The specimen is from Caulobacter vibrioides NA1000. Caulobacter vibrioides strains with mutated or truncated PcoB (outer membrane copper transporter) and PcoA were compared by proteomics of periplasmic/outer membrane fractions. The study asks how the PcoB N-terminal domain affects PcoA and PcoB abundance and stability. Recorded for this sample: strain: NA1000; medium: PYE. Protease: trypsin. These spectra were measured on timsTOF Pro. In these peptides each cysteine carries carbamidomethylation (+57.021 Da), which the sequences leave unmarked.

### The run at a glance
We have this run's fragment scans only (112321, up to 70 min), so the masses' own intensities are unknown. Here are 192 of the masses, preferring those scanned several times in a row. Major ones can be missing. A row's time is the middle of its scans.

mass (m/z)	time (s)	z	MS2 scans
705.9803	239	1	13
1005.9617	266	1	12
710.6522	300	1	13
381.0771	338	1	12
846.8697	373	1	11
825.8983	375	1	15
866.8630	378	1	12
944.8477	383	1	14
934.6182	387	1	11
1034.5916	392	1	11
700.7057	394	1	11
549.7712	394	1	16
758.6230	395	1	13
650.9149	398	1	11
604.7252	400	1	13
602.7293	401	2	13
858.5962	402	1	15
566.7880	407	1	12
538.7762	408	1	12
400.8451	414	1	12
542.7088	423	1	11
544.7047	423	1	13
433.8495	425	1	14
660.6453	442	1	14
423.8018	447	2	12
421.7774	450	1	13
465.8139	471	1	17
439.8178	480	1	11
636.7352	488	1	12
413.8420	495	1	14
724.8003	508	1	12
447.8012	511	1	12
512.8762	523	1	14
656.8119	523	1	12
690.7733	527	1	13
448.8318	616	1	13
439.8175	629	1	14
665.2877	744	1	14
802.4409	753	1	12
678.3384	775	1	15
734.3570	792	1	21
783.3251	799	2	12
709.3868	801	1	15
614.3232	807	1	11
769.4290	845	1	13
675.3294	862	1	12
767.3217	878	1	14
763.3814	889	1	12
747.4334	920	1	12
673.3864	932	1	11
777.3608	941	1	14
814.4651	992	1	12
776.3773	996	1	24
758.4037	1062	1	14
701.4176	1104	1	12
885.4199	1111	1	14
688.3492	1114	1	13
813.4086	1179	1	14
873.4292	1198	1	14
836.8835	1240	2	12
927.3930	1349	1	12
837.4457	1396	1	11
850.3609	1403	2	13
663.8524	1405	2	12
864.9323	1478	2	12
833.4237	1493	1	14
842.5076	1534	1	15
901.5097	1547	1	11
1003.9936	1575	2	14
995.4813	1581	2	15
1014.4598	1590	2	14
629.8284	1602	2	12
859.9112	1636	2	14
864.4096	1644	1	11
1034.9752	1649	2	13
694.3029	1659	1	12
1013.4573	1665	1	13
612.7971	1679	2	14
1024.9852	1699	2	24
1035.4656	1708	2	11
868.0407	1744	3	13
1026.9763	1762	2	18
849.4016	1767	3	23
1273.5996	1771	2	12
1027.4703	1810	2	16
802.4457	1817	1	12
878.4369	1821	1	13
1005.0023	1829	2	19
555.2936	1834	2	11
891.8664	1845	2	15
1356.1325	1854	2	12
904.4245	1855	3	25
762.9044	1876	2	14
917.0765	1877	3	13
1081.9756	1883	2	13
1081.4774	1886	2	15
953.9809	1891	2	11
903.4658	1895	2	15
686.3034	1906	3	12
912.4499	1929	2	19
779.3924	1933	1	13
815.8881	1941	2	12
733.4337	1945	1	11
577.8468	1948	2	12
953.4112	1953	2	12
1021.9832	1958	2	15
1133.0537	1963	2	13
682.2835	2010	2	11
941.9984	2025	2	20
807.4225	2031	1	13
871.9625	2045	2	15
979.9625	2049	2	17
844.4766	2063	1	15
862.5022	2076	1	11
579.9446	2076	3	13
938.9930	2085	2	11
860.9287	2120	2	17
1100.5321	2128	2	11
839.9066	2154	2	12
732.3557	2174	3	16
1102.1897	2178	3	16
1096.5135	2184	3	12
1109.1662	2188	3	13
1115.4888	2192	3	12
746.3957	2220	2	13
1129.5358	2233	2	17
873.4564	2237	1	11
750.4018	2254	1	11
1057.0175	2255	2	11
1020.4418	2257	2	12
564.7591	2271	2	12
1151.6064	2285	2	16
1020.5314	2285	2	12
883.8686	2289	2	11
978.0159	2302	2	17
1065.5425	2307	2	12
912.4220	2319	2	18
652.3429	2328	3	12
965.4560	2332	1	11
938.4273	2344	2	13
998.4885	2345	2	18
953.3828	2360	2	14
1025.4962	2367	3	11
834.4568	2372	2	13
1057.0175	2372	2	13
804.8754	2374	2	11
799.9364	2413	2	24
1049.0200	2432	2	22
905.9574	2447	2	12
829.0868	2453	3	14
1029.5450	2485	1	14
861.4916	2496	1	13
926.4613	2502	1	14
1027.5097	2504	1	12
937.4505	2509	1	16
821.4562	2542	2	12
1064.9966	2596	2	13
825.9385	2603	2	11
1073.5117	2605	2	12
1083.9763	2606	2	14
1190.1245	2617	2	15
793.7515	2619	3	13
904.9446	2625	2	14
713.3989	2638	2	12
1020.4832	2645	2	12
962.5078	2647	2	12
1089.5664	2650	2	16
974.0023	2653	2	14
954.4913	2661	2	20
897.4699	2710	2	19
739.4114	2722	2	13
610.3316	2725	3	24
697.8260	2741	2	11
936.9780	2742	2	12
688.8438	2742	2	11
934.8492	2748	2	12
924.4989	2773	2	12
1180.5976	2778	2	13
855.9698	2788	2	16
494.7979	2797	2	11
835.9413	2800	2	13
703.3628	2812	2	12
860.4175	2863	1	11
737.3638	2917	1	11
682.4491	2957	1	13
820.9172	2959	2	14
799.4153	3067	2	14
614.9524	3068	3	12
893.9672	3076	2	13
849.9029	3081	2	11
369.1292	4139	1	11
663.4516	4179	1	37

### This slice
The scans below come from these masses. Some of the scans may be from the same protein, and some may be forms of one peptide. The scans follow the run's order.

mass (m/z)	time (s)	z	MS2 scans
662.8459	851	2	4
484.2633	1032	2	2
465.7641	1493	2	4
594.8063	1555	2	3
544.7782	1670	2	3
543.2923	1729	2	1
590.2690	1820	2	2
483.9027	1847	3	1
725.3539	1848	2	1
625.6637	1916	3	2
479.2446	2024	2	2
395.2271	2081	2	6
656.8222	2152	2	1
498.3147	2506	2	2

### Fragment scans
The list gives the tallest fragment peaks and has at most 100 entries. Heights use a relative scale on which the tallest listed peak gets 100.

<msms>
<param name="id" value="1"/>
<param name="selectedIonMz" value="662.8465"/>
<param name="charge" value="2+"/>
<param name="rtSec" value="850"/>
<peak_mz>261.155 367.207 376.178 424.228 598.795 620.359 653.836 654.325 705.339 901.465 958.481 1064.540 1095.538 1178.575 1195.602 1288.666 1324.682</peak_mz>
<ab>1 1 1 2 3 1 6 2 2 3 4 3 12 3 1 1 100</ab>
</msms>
Candidate: KTHGPVLSEDNK
Assignment confidence: confident, 99%
Runners-up: none in contention
Source protein: NADH-quinone oxidoreductase subunit D (nuoD, Q9A6X4)
Fragment annotation:
1324.682	precursor
1095.538	y(10)
653.836	precursor-H2O(2+)
958.481	y(9)
1178.575	b(11)
901.465	y(8)
1064.540	b(10)
598.795	y(11)(2+)
705.339	y(6)
424.228	b(4)
654.325	precursor-NH3(2+)
376.178	y(3)
261.155	y(2)
367.207	b(3)

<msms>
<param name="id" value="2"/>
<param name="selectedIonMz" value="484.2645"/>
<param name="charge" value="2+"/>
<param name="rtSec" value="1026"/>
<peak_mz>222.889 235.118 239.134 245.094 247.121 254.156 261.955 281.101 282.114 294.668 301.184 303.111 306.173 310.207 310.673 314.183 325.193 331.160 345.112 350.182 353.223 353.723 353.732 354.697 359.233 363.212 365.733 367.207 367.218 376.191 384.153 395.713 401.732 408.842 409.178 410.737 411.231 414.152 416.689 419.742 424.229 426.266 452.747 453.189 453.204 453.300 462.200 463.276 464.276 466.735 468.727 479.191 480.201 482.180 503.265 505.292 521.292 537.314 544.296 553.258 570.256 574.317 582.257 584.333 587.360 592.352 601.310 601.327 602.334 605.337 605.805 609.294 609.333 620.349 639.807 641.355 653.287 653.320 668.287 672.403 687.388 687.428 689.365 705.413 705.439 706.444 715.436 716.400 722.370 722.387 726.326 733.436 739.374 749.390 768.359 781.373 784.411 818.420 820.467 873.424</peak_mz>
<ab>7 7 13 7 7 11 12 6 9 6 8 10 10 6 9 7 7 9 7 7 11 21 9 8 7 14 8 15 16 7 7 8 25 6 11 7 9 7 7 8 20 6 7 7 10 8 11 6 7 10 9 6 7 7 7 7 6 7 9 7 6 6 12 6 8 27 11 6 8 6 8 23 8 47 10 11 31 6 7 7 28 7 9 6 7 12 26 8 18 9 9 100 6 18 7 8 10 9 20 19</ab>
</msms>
Compared with scan 1, this peptide measures about 357.16 Da lighter. Recurring here: scan 1's b(3) and b(4). Moved by the same mass: that scan's y(8) to 544.296 (y(5) here).
Candidate: KTHGPVLSE
Assignment confidence: confident, 98%
Runners-up: none in contention
Source protein: NADH-quinone oxidoreductase subunit D (nuoD, Q9A6X4)
Fragment annotation:
733.436	b(7)
620.349	b(6)
592.352	a(6)
401.732	b(8)-H2O(2+)
820.467	b(8)
424.229	b(4)
367.218	b(7)(2+)
367.207	b(3)
544.296	y(5)
716.400	b(7)-NH3
602.334	b(6)-H2O
705.439	a(7)
410.737	b(8)(2+)
350.182	b(3)-NH3
503.265	b(5)-H2O

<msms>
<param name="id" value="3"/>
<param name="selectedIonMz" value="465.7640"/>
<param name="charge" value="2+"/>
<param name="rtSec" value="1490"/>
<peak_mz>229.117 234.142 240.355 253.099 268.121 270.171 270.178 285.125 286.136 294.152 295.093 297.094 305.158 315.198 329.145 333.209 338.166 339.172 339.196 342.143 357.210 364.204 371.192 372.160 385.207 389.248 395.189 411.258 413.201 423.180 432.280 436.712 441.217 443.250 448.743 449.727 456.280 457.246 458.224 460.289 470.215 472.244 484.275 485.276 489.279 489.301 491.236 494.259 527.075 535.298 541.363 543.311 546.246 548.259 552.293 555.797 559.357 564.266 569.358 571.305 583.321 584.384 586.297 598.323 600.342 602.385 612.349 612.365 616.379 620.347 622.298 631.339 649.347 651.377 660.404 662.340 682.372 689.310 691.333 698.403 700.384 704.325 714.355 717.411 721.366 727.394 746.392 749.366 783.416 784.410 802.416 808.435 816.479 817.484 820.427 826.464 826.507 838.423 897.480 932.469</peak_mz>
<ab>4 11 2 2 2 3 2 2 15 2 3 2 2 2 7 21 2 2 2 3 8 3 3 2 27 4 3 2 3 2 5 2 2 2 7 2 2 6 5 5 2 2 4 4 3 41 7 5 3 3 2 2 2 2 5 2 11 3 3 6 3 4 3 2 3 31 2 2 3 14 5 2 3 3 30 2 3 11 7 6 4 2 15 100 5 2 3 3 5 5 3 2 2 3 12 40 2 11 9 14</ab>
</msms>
Candidate: NVDIGVVSK
Assignment confidence: confident, 99%
Runners-up: none in contention
Source protein: NADH-quinone oxidoreductase subunit D (nuoD, Q9A6X4)
Fragment annotation:
717.411	y(7)
489.301	y(5)
602.385	y(6)
385.207	internal-VDIG
333.209	y(3)
286.136	internal-DIG
234.142	y(2)
329.145	b(3)
457.246	precursor-NH3(2+)
432.280	y(4)
784.410	b(8)
700.384	y(7)-NH3
816.479	y(8)
270.178	internal-IGV
315.198	y(3)-H2O
598.323	b(6)

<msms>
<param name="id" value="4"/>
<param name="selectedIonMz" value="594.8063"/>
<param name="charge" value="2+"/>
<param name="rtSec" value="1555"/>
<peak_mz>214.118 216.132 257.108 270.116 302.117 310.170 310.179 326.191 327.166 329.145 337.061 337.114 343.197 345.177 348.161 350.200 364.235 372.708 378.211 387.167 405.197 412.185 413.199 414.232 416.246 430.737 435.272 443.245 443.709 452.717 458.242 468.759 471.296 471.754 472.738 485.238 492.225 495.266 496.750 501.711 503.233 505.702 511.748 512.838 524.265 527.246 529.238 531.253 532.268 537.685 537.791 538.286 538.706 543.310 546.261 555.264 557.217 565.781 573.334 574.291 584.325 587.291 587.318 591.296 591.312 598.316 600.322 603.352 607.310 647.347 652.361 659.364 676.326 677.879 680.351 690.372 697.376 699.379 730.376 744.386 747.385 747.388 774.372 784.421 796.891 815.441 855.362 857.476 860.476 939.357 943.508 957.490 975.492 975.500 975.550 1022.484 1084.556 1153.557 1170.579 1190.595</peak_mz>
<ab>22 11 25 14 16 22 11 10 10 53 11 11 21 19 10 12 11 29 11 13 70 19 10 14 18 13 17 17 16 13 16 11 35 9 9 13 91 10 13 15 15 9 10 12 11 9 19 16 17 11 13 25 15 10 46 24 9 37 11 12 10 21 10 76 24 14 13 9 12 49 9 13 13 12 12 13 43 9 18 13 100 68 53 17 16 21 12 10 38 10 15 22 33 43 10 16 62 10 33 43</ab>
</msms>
Against scan 3, this peptide measures about 258.08 Da heavier. Shared peaks include scan 3's b(3), b(6) and b(8). Shifted by that mass: scan 3's y(2) to 492.225 (y(4) here), y(3) to 591.296 (y(5) here), y(4) to 690.372 (y(6) here), y(5) to 747.388 (y(7) here), y(6) to 860.476 (y(8) here).
Candidate: NVDIGVVSKEE
Assignment confidence: confident, 99%
Runners-up: none in contention
Source protein: NADH-quinone oxidoreductase subunit D (nuoD, Q9A6X4)
Fragment annotation:
492.225	y(4)
591.296	y(5)
405.197	y(3)
747.388	y(7)
329.145	b(3)
697.376	b(7)
975.500	y(9)
860.476	y(8)
214.118	b(2)
957.490	y(9)-H2O
343.197	internal-GVVS
345.177	internal-SKE
784.421	b(8)
598.316	b(6)
690.372	y(6)
430.737	y(8)(2+)
537.791	y(10)(2+)
680.351	b(7)-NH3
327.166	internal-SKE-H2O

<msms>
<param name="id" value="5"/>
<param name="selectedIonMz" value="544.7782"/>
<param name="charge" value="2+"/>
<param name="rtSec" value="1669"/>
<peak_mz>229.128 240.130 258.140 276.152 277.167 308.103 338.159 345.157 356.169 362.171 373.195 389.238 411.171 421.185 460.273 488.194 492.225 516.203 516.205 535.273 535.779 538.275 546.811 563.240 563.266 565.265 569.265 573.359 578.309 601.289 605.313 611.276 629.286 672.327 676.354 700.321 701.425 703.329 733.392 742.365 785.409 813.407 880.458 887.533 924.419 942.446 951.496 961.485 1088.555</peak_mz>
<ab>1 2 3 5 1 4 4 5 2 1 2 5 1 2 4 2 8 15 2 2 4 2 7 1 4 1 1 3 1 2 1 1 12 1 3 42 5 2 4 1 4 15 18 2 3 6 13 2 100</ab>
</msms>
Candidate: HAFCLAIEK
Assignment confidence: confident, 99%
Runners-up: none in contention
Source protein: NADH-quinone oxidoreductase subunit D (nuoD, Q9A6X4)
Fragment annotation:
1088.555	precursor
700.321	b(6)
880.458	y(7)
813.407	b(7)
516.203	b(4)
951.496	y(8)
629.286	b(5)
492.225	internal-AFCL
942.446	b(8)
389.238	y(3)
345.157	internal-CLA
276.152	y(2)
338.159	b(3)-H2O
733.392	y(6)
535.779	precursor-H2O(2+)
785.409	a(7)
460.273	y(4)
308.103	internal-FC
258.140	y(2)-H2O
573.359	y(5)
356.169	b(3)
601.289	a(5)
611.276	b(5)-H2O
672.327	a(6)

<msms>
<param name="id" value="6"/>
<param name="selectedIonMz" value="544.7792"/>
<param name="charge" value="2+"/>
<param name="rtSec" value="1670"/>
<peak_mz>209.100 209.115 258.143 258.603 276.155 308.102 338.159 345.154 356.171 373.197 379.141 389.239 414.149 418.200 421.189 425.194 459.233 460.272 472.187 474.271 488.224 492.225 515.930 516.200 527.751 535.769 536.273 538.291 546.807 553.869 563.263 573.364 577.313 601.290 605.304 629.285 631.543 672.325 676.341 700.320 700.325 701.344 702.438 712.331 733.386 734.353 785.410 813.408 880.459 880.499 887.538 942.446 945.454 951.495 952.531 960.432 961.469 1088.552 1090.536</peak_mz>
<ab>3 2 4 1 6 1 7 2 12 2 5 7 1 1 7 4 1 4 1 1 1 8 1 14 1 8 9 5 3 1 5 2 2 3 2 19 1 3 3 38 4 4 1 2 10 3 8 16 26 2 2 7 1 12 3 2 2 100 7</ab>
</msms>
Same precursor as scan 5 and at about the same time. The peaks in common include scan 5's b(8), y(2), y(3), y(4), y(5), y(6), y(7) and y(8).
Candidate: HAFCLAIEK
Assignment confidence: confident, 99%
Runners-up: none in contention
Source protein: NADH-quinone oxidoreductase subunit D (nuoD, Q9A6X4)
Fragment annotation:
1088.552	precursor
880.459	y(7)
629.285	b(5)
813.408	b(7)
516.200	b(4)
951.495	y(8)
356.171	b(3)
733.386	y(6)
536.273	precursor-NH3(2+)
785.410	a(7)
535.769	precursor-H2O(2+)
492.225	internal-AFCL
942.446	b(8)
389.239	y(3)
421.189	internal-FCL
338.159	b(3)-H2O
276.155	y(2)
379.141	internal-AFC
258.143	y(2)-H2O
460.272	y(4)
700.325	b(6)
601.290	a(5)
672.325	a(6)
209.100	b(2)
573.364	y(5)
258.603	b(4)(2+)

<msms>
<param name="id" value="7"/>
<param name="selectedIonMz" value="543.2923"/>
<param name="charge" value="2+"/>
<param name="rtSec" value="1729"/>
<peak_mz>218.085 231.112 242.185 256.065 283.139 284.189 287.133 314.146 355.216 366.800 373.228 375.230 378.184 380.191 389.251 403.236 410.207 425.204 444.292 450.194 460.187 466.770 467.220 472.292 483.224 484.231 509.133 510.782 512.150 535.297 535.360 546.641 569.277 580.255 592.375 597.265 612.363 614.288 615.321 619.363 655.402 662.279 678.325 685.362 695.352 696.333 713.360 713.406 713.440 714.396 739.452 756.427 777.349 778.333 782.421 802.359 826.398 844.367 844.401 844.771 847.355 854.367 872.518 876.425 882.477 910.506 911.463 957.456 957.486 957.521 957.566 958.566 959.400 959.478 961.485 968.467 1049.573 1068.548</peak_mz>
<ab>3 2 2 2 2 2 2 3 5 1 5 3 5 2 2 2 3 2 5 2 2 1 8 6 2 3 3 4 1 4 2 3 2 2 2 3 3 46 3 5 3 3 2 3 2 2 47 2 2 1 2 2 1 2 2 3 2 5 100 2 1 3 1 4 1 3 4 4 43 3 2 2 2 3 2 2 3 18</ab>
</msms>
Candidate: KLMVFYER
Assignment confidence: confident, 99%
Runners-up: none in contention
Source protein: NADH-quinone oxidoreductase subunit D (nuoD, Q9A6X4)
Fragment annotation:
844.401	y(6)
713.360	y(5)
614.288	y(4)
957.486	y(7)
467.220	y(3)
472.292	b(4)
355.216	b(3)-H2O
378.184	internal-MVF
373.228	b(3)
619.363	b(5)
911.463	b(7)
410.207	internal-VFY
597.265	y(4)-NH3
696.333	y(5)-NH3
695.352	y(5)-H2O
826.398	y(6)-H2O
450.194	y(3)-NH3
287.133	y(2)-NH3
242.185	b(2)
782.421	b(6)

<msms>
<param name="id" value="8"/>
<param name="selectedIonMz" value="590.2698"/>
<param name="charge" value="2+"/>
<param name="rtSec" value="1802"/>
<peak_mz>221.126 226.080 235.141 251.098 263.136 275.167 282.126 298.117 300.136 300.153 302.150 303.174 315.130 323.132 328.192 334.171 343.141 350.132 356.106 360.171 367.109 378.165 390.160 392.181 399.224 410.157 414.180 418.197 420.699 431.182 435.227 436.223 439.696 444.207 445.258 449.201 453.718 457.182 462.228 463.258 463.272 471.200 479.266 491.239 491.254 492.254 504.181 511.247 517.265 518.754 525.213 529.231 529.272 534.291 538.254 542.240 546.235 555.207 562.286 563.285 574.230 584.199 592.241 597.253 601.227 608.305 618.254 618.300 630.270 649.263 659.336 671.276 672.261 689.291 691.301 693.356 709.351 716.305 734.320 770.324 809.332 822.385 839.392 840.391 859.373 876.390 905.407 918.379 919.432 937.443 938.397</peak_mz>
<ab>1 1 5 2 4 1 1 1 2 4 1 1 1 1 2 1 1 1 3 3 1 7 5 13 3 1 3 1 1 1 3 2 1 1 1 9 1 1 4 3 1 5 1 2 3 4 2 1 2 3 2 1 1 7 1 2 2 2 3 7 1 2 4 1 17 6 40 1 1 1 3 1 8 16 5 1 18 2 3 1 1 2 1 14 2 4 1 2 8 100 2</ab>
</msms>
Candidate: LDYVAPMNQE
Assignment confidence: confident, 98%
Runners-up: none in contention
Source protein: NADH-quinone oxidoreductase subunit D (nuoD, Q9A6X4)
Fragment annotation:
618.254	y(5)
601.227	y(5)-NH3
689.291	y(6)
392.181	b(3)
449.201	internal-DYVA
672.261	y(6)-NH3
378.165	internal-DYV
534.291	a(5)
390.160	y(3)
471.200	internal-PMNQ
414.180	internal-APMN
562.286	b(5)
491.254	b(4)
659.336	b(6)
300.136	internal-APM
343.141	internal-PMN
671.276	y(6)-H2O

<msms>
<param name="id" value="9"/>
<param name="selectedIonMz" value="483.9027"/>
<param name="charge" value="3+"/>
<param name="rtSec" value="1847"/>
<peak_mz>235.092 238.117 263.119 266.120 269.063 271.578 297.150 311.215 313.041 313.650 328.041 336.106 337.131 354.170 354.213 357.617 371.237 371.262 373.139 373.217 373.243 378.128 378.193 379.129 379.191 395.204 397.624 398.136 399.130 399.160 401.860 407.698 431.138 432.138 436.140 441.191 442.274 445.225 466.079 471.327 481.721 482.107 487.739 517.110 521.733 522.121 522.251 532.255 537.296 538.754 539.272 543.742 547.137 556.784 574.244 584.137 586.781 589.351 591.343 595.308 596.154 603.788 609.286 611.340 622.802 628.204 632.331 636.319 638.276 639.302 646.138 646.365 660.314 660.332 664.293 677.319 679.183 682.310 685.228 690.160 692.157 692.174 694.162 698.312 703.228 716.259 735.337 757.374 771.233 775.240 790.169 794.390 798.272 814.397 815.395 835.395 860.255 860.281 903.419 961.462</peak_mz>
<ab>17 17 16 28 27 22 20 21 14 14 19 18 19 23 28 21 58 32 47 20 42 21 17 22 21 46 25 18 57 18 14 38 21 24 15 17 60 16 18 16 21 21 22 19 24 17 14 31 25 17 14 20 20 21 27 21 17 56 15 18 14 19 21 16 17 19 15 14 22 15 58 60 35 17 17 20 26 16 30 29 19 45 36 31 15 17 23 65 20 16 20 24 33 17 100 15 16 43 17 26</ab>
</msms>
Candidate: FNINFGPQHPAAH
Assignment confidence: likely, 65%
Runners-up: anything else [unlikely, 35%]
Source protein: NADH-quinone oxidoreductase subunit D (nuoD, Q9A6X4), if the peptide is right
Fragment annotation:
757.374	y(7)
395.204	y(4)
407.698	y(8)(2+)
660.314	y(6)
532.255	y(5)
961.462	y(9)
379.191	y(7)(2+)
603.788	b(11)-NH3(2+)
814.397	y(8)
639.302	b(12)-NH3(2+)
636.319	b(5)

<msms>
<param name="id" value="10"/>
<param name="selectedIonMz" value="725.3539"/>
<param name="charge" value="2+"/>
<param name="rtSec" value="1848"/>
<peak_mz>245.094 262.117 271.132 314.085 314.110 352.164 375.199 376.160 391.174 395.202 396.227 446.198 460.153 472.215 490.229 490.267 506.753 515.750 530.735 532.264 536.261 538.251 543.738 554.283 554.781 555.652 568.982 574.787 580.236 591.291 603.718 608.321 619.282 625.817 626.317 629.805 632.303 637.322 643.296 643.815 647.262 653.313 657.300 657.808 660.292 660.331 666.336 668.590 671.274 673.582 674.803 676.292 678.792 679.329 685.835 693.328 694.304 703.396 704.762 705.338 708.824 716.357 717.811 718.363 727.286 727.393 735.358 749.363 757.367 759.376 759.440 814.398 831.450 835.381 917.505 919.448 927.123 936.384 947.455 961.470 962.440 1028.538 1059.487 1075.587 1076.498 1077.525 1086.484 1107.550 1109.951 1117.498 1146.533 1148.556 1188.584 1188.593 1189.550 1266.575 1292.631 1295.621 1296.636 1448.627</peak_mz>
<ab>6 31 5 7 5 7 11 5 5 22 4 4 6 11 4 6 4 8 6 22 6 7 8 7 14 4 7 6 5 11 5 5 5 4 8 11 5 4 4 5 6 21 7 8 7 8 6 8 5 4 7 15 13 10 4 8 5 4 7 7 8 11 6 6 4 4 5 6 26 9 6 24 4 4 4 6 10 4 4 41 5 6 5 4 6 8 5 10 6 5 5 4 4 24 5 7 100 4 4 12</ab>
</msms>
Candidate: FNINFGPQHPAAH
Assignment confidence: confident, 99%
Runners-up: none in contention
Source protein: NADH-quinone oxidoreductase subunit D (nuoD, Q9A6X4)
Fragment annotation:
961.470	y(9)
262.117	b(2)
757.367	y(7)
1188.593	y(11)
814.398	y(8)
532.264	y(5)
395.202	y(4)
716.357	precursor-H2O(2+)
472.215	b(4)-NH3
375.199	b(3)
660.331	y(6)
693.328	b(6)
538.251	y(10)(2+)
245.094	b(2)-NH3
619.282	b(5)-NH3
643.296	y(6)-NH3

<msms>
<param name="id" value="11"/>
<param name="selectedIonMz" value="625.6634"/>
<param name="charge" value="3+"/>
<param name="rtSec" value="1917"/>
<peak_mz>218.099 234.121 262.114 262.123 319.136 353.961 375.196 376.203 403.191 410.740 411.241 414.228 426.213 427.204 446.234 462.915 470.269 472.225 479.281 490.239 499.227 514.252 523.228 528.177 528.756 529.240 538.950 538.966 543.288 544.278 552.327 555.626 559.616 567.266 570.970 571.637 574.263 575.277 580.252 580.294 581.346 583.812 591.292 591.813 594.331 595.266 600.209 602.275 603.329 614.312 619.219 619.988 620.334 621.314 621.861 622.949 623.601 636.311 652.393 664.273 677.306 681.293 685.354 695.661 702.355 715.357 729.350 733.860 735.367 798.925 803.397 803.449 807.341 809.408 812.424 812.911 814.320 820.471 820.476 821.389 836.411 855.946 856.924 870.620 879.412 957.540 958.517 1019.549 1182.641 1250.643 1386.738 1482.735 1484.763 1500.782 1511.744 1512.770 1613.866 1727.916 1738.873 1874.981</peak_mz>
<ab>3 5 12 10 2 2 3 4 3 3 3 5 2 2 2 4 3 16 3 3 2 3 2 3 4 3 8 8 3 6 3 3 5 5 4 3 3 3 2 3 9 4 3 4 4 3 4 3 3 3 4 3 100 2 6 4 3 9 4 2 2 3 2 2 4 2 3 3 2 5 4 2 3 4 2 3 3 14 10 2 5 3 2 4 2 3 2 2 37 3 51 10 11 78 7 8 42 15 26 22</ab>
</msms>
Compared with scan 10, the neutral mass is about 425.28 Da heavier. Shared peaks include that scan's b(2) and b(3). Shifted by that mass: that scan's y(4) to 820.476 (y(8) here), y(5) to 957.540 (y(9) here), y(7) to 1182.641 (y(11) here), y(9) to 1386.738 (y(13) here), y(11) to 1613.866 (y(15) here).
Candidate: FNINFGPQHPAAHGVLR
Assignment confidence: confident, 99%
Runners-up: none in contention
Source protein: NADH-quinone oxidoreductase subunit D (nuoD, Q9A6X4)
Fragment annotation:
620.334	y(12)(2+)
1500.782	y(14)
1386.738	y(13)
1613.866	y(15)
1182.641	y(11)
1874.981	precursor
472.225	b(4)-NH3
1727.916	y(16)
820.476	y(8)
262.123	b(2)
636.311	b(5)
581.346	y(5)
798.925	y(15)-NH3(2+)
234.121	a(2)
652.393	y(6)
375.196	b(3)
479.281	y(9)(2+)
411.241	y(8)(2+) iso1
410.740	y(8)(2+)
957.540	y(9)
619.988	precursor-NH3(3+)
855.946	y(16)-NH3(2+)
685.354	y(13)-NH3(2+)
803.449	y(8)-NH3

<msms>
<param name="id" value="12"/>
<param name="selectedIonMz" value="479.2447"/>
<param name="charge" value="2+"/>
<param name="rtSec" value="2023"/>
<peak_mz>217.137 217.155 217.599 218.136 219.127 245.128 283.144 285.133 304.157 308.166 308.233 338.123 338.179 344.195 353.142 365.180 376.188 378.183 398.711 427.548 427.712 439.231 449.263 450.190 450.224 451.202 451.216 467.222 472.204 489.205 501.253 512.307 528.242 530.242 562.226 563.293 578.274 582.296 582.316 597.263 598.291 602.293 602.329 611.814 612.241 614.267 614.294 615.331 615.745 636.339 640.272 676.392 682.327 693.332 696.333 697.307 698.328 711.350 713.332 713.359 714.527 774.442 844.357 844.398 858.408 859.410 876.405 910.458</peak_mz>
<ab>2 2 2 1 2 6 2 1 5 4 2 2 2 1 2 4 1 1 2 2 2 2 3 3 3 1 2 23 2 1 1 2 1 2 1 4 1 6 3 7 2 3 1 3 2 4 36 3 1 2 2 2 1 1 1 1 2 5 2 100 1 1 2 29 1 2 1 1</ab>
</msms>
Against scan 7, this peptide measures about 128.10 Da lighter. Recurring here: that scan's y(3), y(4), y(5) and y(6). Shifted by that mass: scan 7's b(3) to 245.128 (b(2) here), b(4) to 344.195 (b(3) here).
Candidate: LMVFYER
Assignment confidence: confident, 99%
Runners-up: none in contention
Source protein: NADH-quinone oxidoreductase subunit D (nuoD, Q9A6X4)
Fragment annotation:
713.359	y(5)
614.294	y(4)
844.398	y(6)
467.222	y(3)
597.263	y(4)-NH3
245.128	b(2)
304.157	y(2)
450.190	y(3)-NH3
217.137	a(2)
378.183	internal-MVF
344.195	b(3)
696.333	y(5)-NH3

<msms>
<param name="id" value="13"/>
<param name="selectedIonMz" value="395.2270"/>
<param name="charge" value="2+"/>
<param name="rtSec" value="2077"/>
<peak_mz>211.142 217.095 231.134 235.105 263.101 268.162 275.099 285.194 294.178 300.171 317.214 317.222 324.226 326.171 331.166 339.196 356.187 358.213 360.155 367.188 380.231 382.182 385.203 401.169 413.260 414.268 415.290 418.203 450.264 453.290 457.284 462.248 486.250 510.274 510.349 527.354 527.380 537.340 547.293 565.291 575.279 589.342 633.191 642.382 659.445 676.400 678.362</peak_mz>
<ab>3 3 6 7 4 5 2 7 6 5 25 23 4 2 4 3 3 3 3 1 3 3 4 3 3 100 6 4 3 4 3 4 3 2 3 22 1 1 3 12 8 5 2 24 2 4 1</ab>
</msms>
Candidate: FDIPLGK
Assignment confidence: probable, 95%
Runners-up: none in contention
Source protein: NADH-quinone oxidoreductase subunit D (nuoD, Q9A6X4)
Fragment annotation:
414.268	y(4)
317.214	y(3)
642.382	y(6)
527.354	y(5)
235.105	a(2)
268.162	internal-PLG
263.101	b(2)
324.226	internal-IPL
211.142	internal-IP
326.171	internal-DIP

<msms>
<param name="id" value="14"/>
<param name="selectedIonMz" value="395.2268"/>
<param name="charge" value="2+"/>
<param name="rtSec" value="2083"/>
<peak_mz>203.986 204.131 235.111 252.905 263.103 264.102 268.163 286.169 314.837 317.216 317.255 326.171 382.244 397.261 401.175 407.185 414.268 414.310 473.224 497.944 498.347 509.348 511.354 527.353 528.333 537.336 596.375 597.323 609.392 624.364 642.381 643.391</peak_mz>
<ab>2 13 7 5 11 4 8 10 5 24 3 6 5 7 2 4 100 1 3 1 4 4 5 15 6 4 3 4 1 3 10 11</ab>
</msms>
Same precursor as scan 13 and at about the same time. Shared peaks include scan 13's b(2), y(3), y(4), y(5) and y(6).
Candidate: FDIPLGK
Assignment confidence: confident, 99%
Runners-up: none in contention
Source protein: NADH-quinone oxidoreductase subunit D (nuoD, Q9A6X4)
Fragment annotation:
414.268	y(4)
317.216	y(3)
527.353	y(5)
204.131	y(2)
263.103	b(2)
642.381	y(6)
268.163	internal-PLG
235.111	a(2)
326.171	internal-DIP
624.364	y(6)-H2O

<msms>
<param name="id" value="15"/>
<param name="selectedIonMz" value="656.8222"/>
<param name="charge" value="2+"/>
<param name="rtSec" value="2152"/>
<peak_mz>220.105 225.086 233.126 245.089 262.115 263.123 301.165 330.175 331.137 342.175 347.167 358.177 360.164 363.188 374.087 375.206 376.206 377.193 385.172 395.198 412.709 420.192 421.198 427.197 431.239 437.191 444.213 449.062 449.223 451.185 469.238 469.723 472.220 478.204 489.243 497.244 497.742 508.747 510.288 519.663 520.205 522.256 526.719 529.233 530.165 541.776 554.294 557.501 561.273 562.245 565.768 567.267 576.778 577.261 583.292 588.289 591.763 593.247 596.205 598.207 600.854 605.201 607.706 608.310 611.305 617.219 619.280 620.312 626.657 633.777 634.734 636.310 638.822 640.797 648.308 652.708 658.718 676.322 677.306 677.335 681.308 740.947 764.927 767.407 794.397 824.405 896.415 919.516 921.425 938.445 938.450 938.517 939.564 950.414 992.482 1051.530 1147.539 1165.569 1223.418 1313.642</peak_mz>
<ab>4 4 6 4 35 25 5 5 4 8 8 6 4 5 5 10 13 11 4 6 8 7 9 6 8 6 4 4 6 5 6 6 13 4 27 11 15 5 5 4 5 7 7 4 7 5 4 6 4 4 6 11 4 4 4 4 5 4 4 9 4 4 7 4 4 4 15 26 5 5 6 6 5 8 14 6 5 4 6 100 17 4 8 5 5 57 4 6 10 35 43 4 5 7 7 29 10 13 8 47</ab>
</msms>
Relative to scan 10, the neutral mass is about 137.06 Da lighter. The peaks in common include that scan's b(2) and b(3). Shifted by that mass, divided by the ion's charge: that scan's y(5) to 395.198 (y(4) here), y(7) to 620.312 (y(6) here), y(8) to 677.335 (y(7) here), y(9) to 824.405 (y(8) here), y(10)(2+) to 469.723 (y(9)(2+) here).
Candidate: FNINFGPQHPAA
Assignment confidence: confident, 99%
Runners-up: none in contention
Source protein: NADH-quinone oxidoreductase subunit D (nuoD, Q9A6X4)
Fragment annotation:
677.335	y(7)
824.405	y(8)
938.450	y(9)
262.115	b(2)
1051.530	y(10)
489.243	b(4)
620.312	y(6)
619.280	b(5)-NH3
648.308	precursor-NH3(2+)
472.220	b(4)-NH3
1165.569	y(11)
377.193	y(4)-H2O
921.425	y(9)-NH3
375.206	b(3)
412.709	y(8)(2+)
342.175	internal-NIN
358.177	b(3)-NH3
636.310	b(5)
395.198	y(4)
469.723	y(9)(2+)
576.778	b(10)(2+)
676.322	b(6)-NH3
245.089	b(2)-NH3
583.292	y(11)(2+)

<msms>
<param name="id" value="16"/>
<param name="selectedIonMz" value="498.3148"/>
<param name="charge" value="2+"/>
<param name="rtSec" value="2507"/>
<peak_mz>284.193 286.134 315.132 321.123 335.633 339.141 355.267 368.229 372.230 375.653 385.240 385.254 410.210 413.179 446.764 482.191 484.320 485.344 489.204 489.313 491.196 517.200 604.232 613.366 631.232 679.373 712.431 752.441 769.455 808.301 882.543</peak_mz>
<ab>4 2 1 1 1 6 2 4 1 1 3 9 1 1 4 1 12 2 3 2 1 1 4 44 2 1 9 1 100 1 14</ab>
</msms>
Candidate: LLGVEVPIR
Assignment confidence: confident, 99%
Runners-up: none in contention
Source protein: NADH-quinone oxidoreductase subunit D (nuoD, Q9A6X4)
Fragment annotation:
769.455	y(7)
613.366	y(5)
882.543	y(8)
484.320	y(4)
712.431	y(6)
385.254	y(3)
284.193	b(3)
368.229	y(3)-NH3
489.313	precursor-H2O(2+)
752.441	y(7)-NH3

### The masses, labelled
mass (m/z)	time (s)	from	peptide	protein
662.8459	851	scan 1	KTHGPVLSEDNK	nuoD
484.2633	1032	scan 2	KTHGPVLSE	nuoD
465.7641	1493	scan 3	NVDIGVVSK	nuoD
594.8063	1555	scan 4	NVDIGVVSKEE	nuoD
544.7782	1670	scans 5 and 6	HAFCLAIEK	nuoD
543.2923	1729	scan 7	KLMVFYER	nuoD
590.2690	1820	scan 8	LDYVAPMNQE	nuoD
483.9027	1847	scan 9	FNINFGPQHPAAH (uncertain)	nuoD, if the peptide is right
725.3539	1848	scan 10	FNINFGPQHPAAH	nuoD
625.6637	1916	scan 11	FNINFGPQHPAAHGVLR	nuoD
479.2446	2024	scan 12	LMVFYER	nuoD
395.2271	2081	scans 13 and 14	FDIPLGK	nuoD
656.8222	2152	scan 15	FNINFGPQHPAA	nuoD
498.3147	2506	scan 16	LLGVEVPIR	nuoD

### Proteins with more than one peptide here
- Scans 1, 2, 3, 4, 5, 6, 7, 8, 10, 11, 12, 13, 14, 15 and 16: 13 peptides of NADH-quinone oxidoreductase subunit D (nuoD, Q9A6X4). These scans cover residues 13-29, 72-99, 142-149, 205-215, 249-255 and 286-297 of its 398 residues. Scan 9 may belong here too.